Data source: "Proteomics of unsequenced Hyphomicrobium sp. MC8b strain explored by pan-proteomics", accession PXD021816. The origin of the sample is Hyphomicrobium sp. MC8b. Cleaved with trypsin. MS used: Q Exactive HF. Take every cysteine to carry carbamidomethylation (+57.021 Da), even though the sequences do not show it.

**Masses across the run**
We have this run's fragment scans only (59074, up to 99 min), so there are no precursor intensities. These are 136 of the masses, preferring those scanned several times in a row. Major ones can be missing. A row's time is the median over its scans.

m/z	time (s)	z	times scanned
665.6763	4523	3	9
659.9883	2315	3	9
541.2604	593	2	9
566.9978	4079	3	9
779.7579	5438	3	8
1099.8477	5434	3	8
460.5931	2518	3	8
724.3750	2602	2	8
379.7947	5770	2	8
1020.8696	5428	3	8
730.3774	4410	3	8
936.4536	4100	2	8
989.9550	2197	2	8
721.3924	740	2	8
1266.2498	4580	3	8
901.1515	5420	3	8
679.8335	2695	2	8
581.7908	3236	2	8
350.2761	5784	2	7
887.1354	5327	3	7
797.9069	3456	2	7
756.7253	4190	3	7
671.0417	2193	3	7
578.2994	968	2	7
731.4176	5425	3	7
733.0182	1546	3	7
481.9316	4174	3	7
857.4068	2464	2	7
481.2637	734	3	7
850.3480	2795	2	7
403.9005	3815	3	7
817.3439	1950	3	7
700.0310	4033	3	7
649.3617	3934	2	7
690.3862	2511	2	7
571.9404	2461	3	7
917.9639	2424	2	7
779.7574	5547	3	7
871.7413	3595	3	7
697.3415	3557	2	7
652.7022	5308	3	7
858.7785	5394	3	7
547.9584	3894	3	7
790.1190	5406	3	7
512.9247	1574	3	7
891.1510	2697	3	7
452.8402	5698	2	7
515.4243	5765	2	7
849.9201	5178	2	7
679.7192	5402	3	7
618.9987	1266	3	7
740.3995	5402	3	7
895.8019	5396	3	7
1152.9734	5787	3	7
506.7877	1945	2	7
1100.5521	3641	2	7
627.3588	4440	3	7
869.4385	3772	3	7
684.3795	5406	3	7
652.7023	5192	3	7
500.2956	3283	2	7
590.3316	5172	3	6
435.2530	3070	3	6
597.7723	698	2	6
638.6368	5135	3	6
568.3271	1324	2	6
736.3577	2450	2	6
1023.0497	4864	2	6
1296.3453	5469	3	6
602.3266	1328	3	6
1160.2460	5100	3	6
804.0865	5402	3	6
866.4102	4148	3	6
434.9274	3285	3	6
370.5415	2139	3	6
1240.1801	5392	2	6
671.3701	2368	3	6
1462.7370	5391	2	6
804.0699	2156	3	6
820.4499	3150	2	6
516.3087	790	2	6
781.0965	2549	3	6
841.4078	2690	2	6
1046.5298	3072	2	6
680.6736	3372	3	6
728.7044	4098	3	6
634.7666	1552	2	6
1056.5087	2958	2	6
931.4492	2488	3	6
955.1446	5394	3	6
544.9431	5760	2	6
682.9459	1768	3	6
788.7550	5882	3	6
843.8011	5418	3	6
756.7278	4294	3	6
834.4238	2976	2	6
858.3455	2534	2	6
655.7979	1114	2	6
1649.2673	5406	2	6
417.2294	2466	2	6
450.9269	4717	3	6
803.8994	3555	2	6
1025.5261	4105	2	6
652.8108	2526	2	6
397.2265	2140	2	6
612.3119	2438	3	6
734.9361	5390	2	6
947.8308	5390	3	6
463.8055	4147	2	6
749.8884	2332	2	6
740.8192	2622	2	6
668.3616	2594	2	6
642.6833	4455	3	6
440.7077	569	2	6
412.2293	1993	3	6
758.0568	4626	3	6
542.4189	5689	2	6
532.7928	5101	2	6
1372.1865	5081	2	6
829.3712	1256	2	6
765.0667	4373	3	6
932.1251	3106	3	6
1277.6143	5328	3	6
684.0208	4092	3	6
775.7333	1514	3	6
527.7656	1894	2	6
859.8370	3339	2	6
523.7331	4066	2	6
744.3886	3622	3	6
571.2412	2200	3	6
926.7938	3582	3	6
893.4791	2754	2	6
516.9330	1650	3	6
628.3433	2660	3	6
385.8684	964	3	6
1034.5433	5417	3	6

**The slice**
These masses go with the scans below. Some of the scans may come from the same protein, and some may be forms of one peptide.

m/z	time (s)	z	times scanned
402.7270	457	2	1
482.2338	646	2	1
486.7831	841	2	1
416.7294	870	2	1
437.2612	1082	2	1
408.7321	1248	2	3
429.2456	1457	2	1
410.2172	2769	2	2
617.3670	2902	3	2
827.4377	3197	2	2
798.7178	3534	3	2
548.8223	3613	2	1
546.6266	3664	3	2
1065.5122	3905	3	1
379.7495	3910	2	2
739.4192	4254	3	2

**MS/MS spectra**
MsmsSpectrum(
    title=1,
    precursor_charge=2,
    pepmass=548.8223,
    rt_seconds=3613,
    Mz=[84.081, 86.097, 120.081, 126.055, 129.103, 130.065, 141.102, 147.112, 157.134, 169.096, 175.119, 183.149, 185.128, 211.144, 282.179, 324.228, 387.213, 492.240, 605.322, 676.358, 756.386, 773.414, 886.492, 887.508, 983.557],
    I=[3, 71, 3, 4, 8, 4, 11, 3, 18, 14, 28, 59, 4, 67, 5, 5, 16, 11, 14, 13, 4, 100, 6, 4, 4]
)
Suggested sequence: LPIPTLTADR
P(correct): 0.90
Protein: Ribosome-recycling factor (frr, N0BAC3, Hyphomicrobium denitrificans)
Peak identities: 175.119 is y1, 676.358 is y6, 773.414 is y7, 387.213 is y7(2+), 886.492 is y8, 983.557 is y9, 211.144 is b2, 324.228 is b3, 756.386 is y7-NH3, 183.149 is a2, 86.097 is imm(L/I)

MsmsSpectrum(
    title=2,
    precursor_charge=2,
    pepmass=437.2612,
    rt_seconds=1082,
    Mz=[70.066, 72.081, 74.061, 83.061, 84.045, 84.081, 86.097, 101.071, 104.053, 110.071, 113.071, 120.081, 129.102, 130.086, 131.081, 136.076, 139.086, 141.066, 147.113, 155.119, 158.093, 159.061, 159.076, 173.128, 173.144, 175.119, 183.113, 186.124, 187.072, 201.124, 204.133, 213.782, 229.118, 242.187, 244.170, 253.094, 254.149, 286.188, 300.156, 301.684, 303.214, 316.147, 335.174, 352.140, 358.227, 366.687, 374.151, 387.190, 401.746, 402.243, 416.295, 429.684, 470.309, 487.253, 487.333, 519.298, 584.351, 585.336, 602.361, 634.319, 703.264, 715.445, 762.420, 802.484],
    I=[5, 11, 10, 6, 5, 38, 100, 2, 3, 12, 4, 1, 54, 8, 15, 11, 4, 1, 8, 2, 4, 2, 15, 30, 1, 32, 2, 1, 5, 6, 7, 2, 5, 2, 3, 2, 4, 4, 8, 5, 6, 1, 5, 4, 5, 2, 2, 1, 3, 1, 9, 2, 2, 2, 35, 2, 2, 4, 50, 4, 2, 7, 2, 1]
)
Suggested sequence: ASIDALKR
P(correct): 0.50
Not ruled out: ASLDALKR, 0.50
Protein: Ribosome-recycling factor (frr, N0BAC3, Hyphomicrobium denitrificans)
Peak identities (top candidate): 175.119 is y1, 303.214 is y2, 416.295 is y3, 487.333 is y4, 244.170 is y4(2+), 602.361 is y5, 301.684 is y5(2+), 715.445 is y6, 358.227 is y6(2+), 802.484 is y7, 401.746 is y7(2+), 159.076 is b2, 387.190 is b4, 158.093 is y1-NH3, 286.188 is y2-NH3, 470.309 is y4-NH3, 584.351 is y5-H2O, 585.336 is y5-NH3, 141.066 is b2-H2O, 254.149 is b3-H2O, 131.081 is a2, 173.128 is internal SI-CO, 183.113 is internal SI-H2O, 187.072 is internal DA, 201.124 is internal SI, 229.118 is internal ID, 242.187 is internal LK, 300.156 is internal IDA, 84.081 is imm(K-NH3), 86.097 is imm(L/I)

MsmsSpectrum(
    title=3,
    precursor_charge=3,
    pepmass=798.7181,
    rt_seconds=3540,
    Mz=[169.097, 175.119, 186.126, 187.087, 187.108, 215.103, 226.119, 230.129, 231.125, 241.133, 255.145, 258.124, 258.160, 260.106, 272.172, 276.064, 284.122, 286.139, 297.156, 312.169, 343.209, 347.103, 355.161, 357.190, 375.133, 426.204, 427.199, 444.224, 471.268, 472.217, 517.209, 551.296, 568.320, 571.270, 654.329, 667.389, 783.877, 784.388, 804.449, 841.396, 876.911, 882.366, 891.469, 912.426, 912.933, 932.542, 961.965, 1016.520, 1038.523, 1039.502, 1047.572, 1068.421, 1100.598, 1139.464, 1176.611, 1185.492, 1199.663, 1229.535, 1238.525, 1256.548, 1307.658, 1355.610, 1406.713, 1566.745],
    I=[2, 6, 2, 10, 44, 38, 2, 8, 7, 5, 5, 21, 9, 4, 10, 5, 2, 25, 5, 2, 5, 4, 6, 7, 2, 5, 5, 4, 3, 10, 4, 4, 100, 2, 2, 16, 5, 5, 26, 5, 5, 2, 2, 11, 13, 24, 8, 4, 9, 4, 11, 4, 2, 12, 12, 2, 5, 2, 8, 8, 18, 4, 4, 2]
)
Suggested sequence: DVAWVAADCVMEDKHVPQAPR
P(correct): 0.99
Protein: Gamma-glutamylmethylamide synthetase (SAMN04488557_3090, A0A1I7NRI7, Hyphomicrobium facile)
Peak identities: 175.119 is y1, 272.172 is y2, 343.209 is y3, 471.268 is y4, 568.320 is y5, 667.389 is y6, 804.449 is y7, 932.542 is y8, 1047.572 is y9, 1176.611 is y10, 1307.658 is y11, 654.329 is y11(2+), 1406.713 is y12, 1566.745 is y13, 783.877 is y13(2+), 841.396 is y14(2+), 876.911 is y15(2+), 912.426 is y16(2+), 961.965 is y17(2+), 215.103 is b2, 286.139 is b3, 472.217 is b4, 255.145 is y2-NH3, 551.296 is y5-NH3, 187.108 is a2, 444.224 is a4, 169.097 is internal AP, 226.119 is internal PQ, 230.129 is internal AW-CO, 258.124 is internal AW, 260.106 is internal CV, 276.064 is internal DC, 297.156 is internal PQA, 347.103 is internal ADC, 357.190 is internal VAW, 375.133 is internal DCV, 912.933 is y16(2+) 13C

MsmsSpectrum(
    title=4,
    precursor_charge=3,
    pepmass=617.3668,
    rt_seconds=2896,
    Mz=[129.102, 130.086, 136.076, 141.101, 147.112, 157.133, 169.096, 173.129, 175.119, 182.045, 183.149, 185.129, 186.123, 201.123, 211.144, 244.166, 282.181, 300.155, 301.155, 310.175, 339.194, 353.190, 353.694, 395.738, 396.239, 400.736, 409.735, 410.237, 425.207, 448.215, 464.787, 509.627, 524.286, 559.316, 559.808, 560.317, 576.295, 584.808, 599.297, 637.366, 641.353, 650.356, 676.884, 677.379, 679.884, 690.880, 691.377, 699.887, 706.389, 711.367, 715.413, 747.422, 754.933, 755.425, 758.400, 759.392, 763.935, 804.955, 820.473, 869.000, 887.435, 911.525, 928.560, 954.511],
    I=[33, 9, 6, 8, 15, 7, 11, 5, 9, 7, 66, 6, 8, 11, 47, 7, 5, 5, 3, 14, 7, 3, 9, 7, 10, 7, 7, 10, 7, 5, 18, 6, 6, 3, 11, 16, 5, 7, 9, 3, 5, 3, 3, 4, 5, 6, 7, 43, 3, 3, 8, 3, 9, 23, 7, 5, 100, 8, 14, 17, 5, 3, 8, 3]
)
Compared with scan 1, this peptide measures about 753.45 Da heavier. Shared peaks include that scan's b2. Shifted by that mass, divided by the ion's charge: that scan's y1 to 928.560 (y7 here), y7(2+) to 763.935 (y13(2+) here).
Suggested sequence: LPIPTLTADRRQELVK
P(correct): 0.90
Protein: Ribosome-recycling factor (frr, N0BAC3, Hyphomicrobium denitrificans)
Peak identities: 147.112 is y1, 928.560 is y7, 464.787 is y7(2+), 715.413 is y12(2+), 763.935 is y13(2+), 509.627 is y13(3+), 820.473 is y14(2+), 869.000 is y15(2+), 211.144 is b2, 129.102 is y1-H2O, 130.086 is y1-NH3, 754.933 is y13-H2O(2+), 755.425 is y13-NH3(2+), 183.149 is a2

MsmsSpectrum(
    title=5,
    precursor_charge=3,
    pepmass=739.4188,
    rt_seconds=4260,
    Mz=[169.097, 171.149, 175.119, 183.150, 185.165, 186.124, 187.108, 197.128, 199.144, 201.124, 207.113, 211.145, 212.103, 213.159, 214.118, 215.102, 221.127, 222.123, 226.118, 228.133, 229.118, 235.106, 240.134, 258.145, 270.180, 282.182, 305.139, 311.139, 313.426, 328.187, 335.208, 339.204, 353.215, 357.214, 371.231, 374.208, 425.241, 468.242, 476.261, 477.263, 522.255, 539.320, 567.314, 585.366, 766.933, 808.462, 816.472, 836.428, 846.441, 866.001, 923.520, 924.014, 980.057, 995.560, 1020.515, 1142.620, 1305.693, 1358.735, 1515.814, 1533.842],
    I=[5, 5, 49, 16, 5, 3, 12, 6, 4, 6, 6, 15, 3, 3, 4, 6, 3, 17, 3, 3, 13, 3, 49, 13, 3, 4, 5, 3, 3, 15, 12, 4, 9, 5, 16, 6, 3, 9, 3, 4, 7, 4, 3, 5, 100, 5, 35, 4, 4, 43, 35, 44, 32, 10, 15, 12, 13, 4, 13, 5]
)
Suggested sequence: EKLDVVPLYFAAERPTIVR
P(correct): 0.90
Protein: a variant or close relative of Sulfate adenylyltransferase subunit 2 (cysD, A0A1I7NVX1, Hyphomicrobium facile)
Peak identities: 175.119 is y1, 585.366 is y5, 766.933 is y13(2+), 816.472 is y14(2+), 866.001 is y15(2+), 923.520 is y16(2+), 980.057 is y17(2+), 258.145 is b2, 371.231 is b3, 995.560 is y9-NH3, 1142.620 is y10-NH3, 1305.693 is y11-NH3, 1515.814 is y13-NH3, 240.134 is b2-H2O, 353.215 is b3-H2O, 468.242 is b4-H2O, 567.314 is b5-H2O, 171.149 is internal VV-CO, 183.150 is internal PL-CO, 185.165 is internal IV-CO, 187.108 is internal DV-CO, 197.128 is internal VP, 199.144 is internal VV, 201.124 is internal LD-CO, 211.145 is internal PL, 213.159 is internal IV, 215.102 is internal DV, 229.118 is internal LD, 311.139 is internal YF, 328.187 is internal LDV, 357.214 is internal KLD, 374.208 is internal PLY, 924.014 is y16(2+) 13C

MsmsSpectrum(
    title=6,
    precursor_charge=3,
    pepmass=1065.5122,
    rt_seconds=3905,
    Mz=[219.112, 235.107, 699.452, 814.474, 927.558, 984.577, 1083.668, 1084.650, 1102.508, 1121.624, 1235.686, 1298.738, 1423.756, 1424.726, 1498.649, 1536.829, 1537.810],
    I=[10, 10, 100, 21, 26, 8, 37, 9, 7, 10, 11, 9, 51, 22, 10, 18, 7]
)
Suggested sequence: not identified

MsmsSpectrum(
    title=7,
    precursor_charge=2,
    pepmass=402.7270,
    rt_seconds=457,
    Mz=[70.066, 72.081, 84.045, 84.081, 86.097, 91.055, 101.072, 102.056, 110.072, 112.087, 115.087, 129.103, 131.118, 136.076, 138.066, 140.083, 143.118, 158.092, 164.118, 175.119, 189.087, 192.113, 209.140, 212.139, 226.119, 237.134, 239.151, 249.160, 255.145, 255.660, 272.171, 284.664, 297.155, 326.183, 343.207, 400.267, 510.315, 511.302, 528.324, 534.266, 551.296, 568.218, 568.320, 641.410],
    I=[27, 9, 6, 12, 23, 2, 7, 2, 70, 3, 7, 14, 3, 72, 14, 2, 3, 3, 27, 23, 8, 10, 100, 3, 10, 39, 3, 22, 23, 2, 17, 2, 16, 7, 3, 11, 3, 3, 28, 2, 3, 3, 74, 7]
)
Relative to scan 3, this peptide measures about 1589.69 Da lighter. The peaks in common include scan 3's y1, y2, y3 and y5.
Suggested sequence: HVPQAPR
P(correct): 0.95
Protein: Gamma-glutamylmethylamide synthetase (SAMN04488557_3090, A0A1I7NRI7, Hyphomicrobium facile)
Peak identities: 175.119 is y1, 272.171 is y2, 343.207 is y3, 568.320 is y5, 284.664 is y5(2+), 237.134 is b2, 158.092 is y1-NH3, 255.145 is y2-NH3, 326.183 is y3-NH3, 551.296 is y5-NH3, 209.140 is a2, 226.119 is internal PQ, 297.155 is internal PQA, 70.066 is imm(P), 72.081 is imm(V), 84.045 is imm(Q-NH3), 101.072 is imm(Q), 110.072 is imm(H), 112.087 is imm(R-NH3)

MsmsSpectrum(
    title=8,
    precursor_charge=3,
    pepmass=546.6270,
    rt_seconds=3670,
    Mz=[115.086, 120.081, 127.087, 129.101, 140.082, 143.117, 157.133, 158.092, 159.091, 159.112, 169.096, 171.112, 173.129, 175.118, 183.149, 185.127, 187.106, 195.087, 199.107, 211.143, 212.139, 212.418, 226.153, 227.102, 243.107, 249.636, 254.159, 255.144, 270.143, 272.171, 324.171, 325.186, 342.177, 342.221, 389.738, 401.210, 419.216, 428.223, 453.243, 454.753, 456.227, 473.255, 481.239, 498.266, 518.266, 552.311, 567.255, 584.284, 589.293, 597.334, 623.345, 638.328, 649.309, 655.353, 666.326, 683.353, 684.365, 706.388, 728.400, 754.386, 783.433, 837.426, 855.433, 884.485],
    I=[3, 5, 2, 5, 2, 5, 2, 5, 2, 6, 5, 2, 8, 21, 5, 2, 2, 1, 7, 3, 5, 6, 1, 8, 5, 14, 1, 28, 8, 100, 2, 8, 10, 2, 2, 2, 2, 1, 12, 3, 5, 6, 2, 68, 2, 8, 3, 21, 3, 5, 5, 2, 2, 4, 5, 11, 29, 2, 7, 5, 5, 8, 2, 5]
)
Suggested sequence: MPLNQVATVSVPEPR
P(correct): 0.99
Protein: Ribosome-recycling factor (frr, N0BAC3, Hyphomicrobium denitrificans)
Peak identities: 175.118 is y1, 272.171 is y2, 401.210 is y3, 498.266 is y4, 249.636 is y4(2+), 597.334 is y5, 684.365 is y6, 783.433 is y7, 884.485 is y8, 456.227 is b4, 584.284 is b5, 683.353 is b6, 754.386 is b7, 855.433 is b8, 158.092 is y1-NH3, 254.159 is y2-H2O, 255.144 is y2-NH3, 481.239 is y4-NH3, 324.171 is b3-H2O, 567.255 is b5-NH3, 666.326 is b6-NH3, 837.426 is b8-H2O, 655.353 is a6, 143.117 is internal VA-CO, 159.112 is internal VS-CO, 169.096 is internal VS-H2O, 171.112 is internal VA, 183.149 is internal PL-CO, 187.106 is internal VS, 199.107 is internal PE-CO, 211.143 is internal PL, 227.102 is internal PE, 243.107 is internal NQ, 325.186 is internal PLN, 342.177 is internal NQV, 453.243 is internal PLNQ, 552.311 is internal PLNQV, 623.345 is internal PLNQVA

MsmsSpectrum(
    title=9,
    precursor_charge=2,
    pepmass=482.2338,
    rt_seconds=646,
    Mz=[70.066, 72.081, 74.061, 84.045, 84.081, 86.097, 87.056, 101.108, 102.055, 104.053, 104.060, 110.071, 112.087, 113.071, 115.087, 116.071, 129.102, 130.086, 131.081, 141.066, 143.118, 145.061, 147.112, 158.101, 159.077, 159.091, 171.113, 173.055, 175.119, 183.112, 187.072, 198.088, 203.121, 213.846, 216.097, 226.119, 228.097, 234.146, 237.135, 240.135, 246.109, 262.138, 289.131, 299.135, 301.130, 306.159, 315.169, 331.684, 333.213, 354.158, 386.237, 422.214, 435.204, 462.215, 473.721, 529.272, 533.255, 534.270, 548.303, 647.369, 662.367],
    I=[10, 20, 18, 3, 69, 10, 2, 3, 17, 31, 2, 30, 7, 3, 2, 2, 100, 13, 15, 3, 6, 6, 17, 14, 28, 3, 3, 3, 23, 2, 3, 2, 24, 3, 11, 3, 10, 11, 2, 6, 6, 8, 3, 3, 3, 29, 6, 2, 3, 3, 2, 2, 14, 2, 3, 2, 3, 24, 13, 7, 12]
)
Suggested sequence: DGEKVEMR
P(correct): 0.85
Protein: Sulfate adenylyltransferase subunit 2 (cysD, A0A1I7NVX1, Hyphomicrobium facile)
Peak identities: 175.119 is y1, 306.159 is y2, 435.204 is y3, 534.270 is y4, 662.367 is y5, 331.684 is y5(2+), 173.055 is b2, 529.272 is b5, 289.131 is y2-NH3, 145.061 is a2, 473.721 is precursor-NH3(2+), 315.169 is internal GEK, 72.081 is imm(V), 84.045 is imm(E-H2O), 84.081 is imm(K-NH3), 101.108 is imm(K), 102.055 is imm(E), 104.053 is imm(M), 112.087 is imm(R-NH3)

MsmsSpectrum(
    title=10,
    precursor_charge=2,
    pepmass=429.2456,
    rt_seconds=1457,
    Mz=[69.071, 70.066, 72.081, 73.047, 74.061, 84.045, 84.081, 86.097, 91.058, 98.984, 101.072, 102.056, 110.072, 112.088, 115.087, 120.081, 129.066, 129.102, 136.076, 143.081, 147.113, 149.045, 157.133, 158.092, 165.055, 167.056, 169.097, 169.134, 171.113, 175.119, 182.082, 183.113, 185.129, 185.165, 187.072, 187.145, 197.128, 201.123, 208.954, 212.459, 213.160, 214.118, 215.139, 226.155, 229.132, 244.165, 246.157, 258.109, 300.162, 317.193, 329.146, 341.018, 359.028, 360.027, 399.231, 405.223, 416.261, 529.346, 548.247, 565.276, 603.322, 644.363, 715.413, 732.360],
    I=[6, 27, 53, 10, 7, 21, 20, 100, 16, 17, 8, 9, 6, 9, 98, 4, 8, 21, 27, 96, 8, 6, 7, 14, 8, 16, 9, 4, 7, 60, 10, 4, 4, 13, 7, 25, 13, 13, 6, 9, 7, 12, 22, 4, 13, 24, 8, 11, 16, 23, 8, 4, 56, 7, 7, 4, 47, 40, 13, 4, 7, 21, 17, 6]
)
Suggested sequence: AAADIVAAR
P(correct): 0.99
Protein: LAO/AO transport system kinase (SAMN04488557_1215, A0A1I7N3R1, Hyphomicrobium facile)
Peak identities: 175.119 is y1, 246.157 is y2, 317.193 is y3, 416.261 is y4, 529.346 is y5, 715.413 is y7, 143.081 is b2, 214.118 is b3, 329.146 is b4, 158.092 is y1-NH3, 229.132 is y2-NH3, 399.231 is y4-NH3, 115.087 is a2, 171.113 is internal VA, 185.165 is internal IV-CO, 187.072 is internal AD, 213.160 is internal IV, 258.109 is internal AAD, 72.081 is imm(V), 86.097 is imm(L/I), 112.088 is imm(R-NH3)

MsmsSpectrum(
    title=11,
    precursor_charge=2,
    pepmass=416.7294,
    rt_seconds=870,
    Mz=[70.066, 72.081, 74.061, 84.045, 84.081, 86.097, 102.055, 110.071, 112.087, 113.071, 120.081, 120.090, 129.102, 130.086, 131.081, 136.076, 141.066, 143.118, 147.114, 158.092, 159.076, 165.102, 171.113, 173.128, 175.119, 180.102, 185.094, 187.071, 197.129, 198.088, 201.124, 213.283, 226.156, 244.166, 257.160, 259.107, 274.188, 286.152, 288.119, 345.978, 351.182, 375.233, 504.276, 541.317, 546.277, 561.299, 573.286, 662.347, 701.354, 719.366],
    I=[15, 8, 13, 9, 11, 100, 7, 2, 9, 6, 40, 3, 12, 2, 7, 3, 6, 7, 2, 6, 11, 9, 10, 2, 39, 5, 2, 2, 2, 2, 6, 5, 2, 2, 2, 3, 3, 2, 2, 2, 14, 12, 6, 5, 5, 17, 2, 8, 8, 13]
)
Suggested sequence: LGTGETVR
P(correct): 0.99
Protein: Sulfate adenylyltransferase subunit 2 (cysD, A0A1I7NVX1, Hyphomicrobium facile)
Peak identities: 175.119 is y1, 274.188 is y2, 375.233 is y3, 504.276 is y4, 561.299 is y5, 662.347 is y6, 719.366 is y7, 171.113 is b2, 158.092 is y1-NH3, 257.160 is y2-NH3, 701.354 is y7-H2O, 351.182 is y7-H2O(2+), 143.118 is a2, 244.166 is a3, 131.081 is internal GT-CO, 141.066 is internal GT-H2O, 159.076 is internal GT, 173.128 is internal TV-CO, 187.071 is internal GE, 201.124 is internal TV, 288.119 is internal TGE, 72.081 is imm(V), 74.061 is imm(T), 84.045 is imm(E-H2O), 86.097 is imm(L/I), 102.055 is imm(E), 112.087 is imm(R-NH3)

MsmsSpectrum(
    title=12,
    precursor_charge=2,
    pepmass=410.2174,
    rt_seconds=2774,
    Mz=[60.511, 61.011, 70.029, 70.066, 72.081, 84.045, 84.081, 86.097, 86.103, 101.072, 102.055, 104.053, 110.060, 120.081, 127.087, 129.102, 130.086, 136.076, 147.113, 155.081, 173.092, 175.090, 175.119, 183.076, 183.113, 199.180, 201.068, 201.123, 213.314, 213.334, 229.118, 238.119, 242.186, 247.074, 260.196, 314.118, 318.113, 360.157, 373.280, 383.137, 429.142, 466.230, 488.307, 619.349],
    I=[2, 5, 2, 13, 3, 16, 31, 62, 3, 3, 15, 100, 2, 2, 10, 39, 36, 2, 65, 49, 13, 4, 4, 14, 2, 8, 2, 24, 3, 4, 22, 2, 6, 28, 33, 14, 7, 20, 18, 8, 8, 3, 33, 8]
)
Suggested sequence: EAMDLLK
P(correct): 0.95
Protein: Ribosome-recycling factor (frr, N0BAC3, Hyphomicrobium denitrificans)
Peak identities: 147.113 is y1, 260.196 is y2, 373.280 is y3, 488.307 is y4, 619.349 is y5, 129.102 is y1-H2O, 130.086 is y1-NH3, 242.186 is y2-H2O, 183.076 is b2-H2O, 314.118 is b3-H2O, 429.142 is b4-H2O, 102.055 is a1, 173.092 is a2, 201.123 is internal DL-CO, 229.118 is internal DL, 247.074 is internal MD, 318.113 is internal AMD, 360.157 is internal MDL, 84.045 is imm(E-H2O), 84.081 is imm(K-NH3), 86.097 is imm(L/I), 104.053 is imm(M)

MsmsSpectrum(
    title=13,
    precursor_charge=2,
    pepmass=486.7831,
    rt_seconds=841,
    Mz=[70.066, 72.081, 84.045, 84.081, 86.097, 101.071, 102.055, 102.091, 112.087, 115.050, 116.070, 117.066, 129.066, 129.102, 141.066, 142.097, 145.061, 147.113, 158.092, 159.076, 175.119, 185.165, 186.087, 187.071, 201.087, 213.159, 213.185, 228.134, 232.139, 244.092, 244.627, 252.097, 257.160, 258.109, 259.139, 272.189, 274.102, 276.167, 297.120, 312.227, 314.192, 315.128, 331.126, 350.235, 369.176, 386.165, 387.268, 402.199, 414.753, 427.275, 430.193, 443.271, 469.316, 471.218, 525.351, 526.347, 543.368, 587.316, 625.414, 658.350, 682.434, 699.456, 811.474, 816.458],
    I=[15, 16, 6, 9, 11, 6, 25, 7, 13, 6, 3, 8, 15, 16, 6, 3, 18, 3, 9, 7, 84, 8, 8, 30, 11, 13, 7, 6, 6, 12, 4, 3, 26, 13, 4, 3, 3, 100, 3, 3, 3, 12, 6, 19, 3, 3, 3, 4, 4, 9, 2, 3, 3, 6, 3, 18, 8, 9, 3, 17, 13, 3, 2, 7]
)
Suggested sequence: SGEGVVIRR
P(correct): 0.85
Protein: Cupin domain-containing protein (SAMN04488557_3086, A0A1I7NRI8, Hyphomicrobium facile)
Peak identities: 175.119 is y1, 543.368 is y4, 272.189 is y4(2+), 699.456 is y6, 350.235 is y6(2+), 414.753 is y7(2+), 443.271 is y8(2+), 145.061 is b2, 274.102 is b3, 331.126 is b4, 430.193 is b5, 158.092 is y1-NH3, 314.192 is y2-NH3, 427.275 is y3-NH3, 526.347 is y4-NH3, 625.414 is y5-NH3, 682.434 is y6-NH3, 811.474 is y7-NH3, 117.066 is a2, 402.199 is a5, 244.092 is internal GEG, 312.227 is internal VVI, 72.081 is imm(V), 84.045 is imm(E-H2O), 86.097 is imm(L/I), 102.055 is imm(E), 112.087 is imm(R-NH3)

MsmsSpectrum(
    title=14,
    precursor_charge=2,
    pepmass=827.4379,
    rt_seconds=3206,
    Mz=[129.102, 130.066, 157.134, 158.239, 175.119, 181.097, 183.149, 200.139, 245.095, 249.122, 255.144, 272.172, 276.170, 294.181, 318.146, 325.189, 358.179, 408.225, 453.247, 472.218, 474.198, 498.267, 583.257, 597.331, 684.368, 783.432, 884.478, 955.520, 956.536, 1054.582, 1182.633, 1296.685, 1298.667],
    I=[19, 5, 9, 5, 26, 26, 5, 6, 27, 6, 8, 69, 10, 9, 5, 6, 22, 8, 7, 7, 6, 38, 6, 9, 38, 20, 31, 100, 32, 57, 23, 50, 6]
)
Relative to scan 8, this peptide measures about 16.00 Da heavier. The peaks in common include that scan's y1, y2, y4, y5, y6, y7 and y8. Moved by the same mass: scan 8's b4 to 472.218.
Suggested sequence: M(ox)PLNQVATVSVPEPR
P(correct): 0.99
Protein: Ribosome-recycling factor (frr, N0BAC3, Hyphomicrobium denitrificans)
Peak identities: 175.119 is y1, 272.172 is y2, 498.267 is y4, 597.331 is y5, 684.368 is y6, 783.432 is y7, 884.478 is y8, 955.520 is y9, 1054.582 is y10, 1182.633 is y11, 1296.685 is y12, 245.095 is b2, 358.179 is b3, 472.218 is b4, 255.144 is y2-NH3, 181.097 is b2-CH4SO, 294.181 is b3-CH4SO, 408.225 is b4-CH4SO, 583.257 is b5-NH3, 453.247 is internal PLNQ

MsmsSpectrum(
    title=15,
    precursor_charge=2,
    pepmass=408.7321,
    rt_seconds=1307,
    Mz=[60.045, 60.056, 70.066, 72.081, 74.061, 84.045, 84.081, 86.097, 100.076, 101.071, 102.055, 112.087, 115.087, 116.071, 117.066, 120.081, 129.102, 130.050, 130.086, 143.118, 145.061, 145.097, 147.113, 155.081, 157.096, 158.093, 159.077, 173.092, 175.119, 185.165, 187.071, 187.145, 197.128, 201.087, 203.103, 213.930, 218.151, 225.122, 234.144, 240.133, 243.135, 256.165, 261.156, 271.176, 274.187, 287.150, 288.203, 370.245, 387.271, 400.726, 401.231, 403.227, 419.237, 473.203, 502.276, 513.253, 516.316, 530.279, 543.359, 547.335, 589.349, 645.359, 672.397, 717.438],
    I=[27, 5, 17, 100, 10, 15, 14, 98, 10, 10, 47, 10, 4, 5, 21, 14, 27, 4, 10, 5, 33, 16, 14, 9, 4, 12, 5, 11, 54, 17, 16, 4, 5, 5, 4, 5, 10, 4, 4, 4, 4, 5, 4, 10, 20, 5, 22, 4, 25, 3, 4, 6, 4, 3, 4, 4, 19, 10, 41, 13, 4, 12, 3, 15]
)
Relative to scan 13, the neutral mass is about 156.10 Da lighter. The peaks in common include scan 13's b2 and y1. Moved by the same mass: that scan's y4 to 387.271 (y3 here), y6 to 543.359 (y5 here).
Suggested sequence: SGEGVVIR
P(correct): 0.75
Protein: Cupin domain-containing protein (SAMN04488557_3086, A0A1I7NRI8, Hyphomicrobium facile), if the peptide is right
Peak identities: 175.119 is y1, 288.203 is y2, 387.271 is y3, 543.359 is y5, 672.397 is y6, 145.061 is b2, 158.093 is y1-NH3, 271.176 is y2-NH3, 370.245 is y3-NH3, 60.045 is a1, 117.066 is a2, 129.102 is internal GV-CO, 157.096 is internal GV, 159.077 is internal GE-CO, 187.071 is internal GE, 256.165 is internal GVV, 72.081 is imm(V), 84.045 is imm(E-H2O), 86.097 is imm(L/I), 102.055 is imm(E), 112.087 is imm(R-NH3)

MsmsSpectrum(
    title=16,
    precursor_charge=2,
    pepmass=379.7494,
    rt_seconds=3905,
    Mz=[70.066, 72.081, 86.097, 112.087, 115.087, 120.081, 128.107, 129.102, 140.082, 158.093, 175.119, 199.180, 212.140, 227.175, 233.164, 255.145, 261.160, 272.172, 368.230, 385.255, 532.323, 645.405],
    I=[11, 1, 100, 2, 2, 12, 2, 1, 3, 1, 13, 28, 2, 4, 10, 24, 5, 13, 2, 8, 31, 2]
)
Suggested sequence: IIAASKR
P(correct): 0.40
Protein: 2'-deoxycytidine 5'-triphosphate deaminase (HYPDE_22663, N0AYK2, Hyphomicrobium denitrificans), if the peptide is right
Peak identities: 175.119 is y1, 532.323 is y5, 645.405 is y6, 227.175 is b2, 158.093 is y1-NH3, 199.180 is a2, 86.097 is imm(L/I), 112.087 is imm(R-NH3)

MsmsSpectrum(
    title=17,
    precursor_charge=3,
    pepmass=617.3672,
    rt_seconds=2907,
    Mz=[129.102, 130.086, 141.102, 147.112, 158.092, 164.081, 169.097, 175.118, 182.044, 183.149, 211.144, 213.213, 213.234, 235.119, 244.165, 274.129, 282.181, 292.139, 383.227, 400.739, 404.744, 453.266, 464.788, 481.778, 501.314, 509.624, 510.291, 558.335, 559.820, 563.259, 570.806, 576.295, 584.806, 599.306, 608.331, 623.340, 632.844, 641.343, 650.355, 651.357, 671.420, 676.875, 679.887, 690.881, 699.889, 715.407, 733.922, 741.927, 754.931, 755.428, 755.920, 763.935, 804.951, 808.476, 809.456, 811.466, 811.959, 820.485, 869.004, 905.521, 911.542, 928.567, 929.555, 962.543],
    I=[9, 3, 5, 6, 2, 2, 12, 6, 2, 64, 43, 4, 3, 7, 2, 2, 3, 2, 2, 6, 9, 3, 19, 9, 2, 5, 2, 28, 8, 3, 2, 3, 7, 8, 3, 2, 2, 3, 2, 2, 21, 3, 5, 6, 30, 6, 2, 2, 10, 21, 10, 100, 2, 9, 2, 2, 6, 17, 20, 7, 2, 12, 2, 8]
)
Same precursor as scan 4 and at about the same time. The peaks in common include scan 4's y1, y7, y7(2+), y12(2+), y13(2+), y13(3+), y14(2+) and y15(2+).
Suggested sequence: LPIPTLTADRRQELVK
P(correct): 0.90
Protein: Ribosome-recycling factor (frr, N0BAC3, Hyphomicrobium denitrificans)
Peak identities: 147.112 is y1, 928.567 is y7, 464.788 is y7(2+), 715.407 is y12(2+), 763.935 is y13(2+), 509.624 is y13(3+), 820.485 is y14(2+), 869.004 is y15(2+), 211.144 is b2, 129.102 is y1-H2O, 130.086 is y1-NH3, 911.542 is y7-NH3, 754.931 is y13-H2O(2+), 811.466 is y14-H2O(2+), 811.959 is y14-NH3(2+), 183.149 is a2, 599.306 is internal PTLTAD

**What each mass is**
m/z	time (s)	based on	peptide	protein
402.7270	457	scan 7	HVPQAPR	Gamma-glutamylmethylamide synthetase (A0A1I7NRI7)
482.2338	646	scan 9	DGEKVEMR	cysD
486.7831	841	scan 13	SGEGVVIRR	Cupin domain-containing protein (A0A1I7NRI8)
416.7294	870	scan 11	LGTGETVR	cysD
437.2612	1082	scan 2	ASIDALKR (I or L uncertain)	frr
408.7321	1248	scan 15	SGEGVVIR (uncertain)	Cupin domain-containing protein (A0A1I7NRI8), if the peptide is right
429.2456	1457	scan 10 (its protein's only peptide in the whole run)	AAADIVAAR	LAO/AO transport system kinase (A0A1I7N3R1) (rests on one peptide)
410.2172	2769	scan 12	EAMDLLK	frr
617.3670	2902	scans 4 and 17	LPIPTLTADRRQELVK	frr
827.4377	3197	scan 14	M(ox)PLNQVATVSVPEPR	frr
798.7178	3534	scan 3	DVAWVAADCVMEDKHVPQAPR	Gamma-glutamylmethylamide synthetase (A0A1I7NRI7)
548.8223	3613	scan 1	LPIPTLTADR	frr
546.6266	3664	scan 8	MPLNQVATVSVPEPR	frr
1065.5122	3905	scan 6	unknown	-
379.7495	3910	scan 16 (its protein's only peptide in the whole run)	IIAASKR (only a guess)	2'-deoxycytidine 5'-triphosphate deaminase (N0AYK2), if the peptide is right (rests on one peptide)
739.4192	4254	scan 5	EKLDVVPLYFAAERPTIVR	a variant or close relative of cysD

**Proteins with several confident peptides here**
- Scans 1, 2, 4, 8, 12, 14 and 17: 5 peptides of Ribosome-recycling factor (frr, N0BAC3, Hyphomicrobium denitrificans). These scans cover residues 15-22, 49-63, 100-115 and 134-140 of its 185 residues.
- Scans 3 and 7: 2 peptides of Gamma-glutamylmethylamide synthetase (SAMN04488557_3090, A0A1I7NRI7, Hyphomicrobium facile). These scans cover residues 81-101 of its 435 residues.
- Scans 5, 9 and 11: 3 peptides of Sulfate adenylyltransferase subunit 2 (cysD, A0A1I7NVX1, Hyphomicrobium facile) or of its close relatives.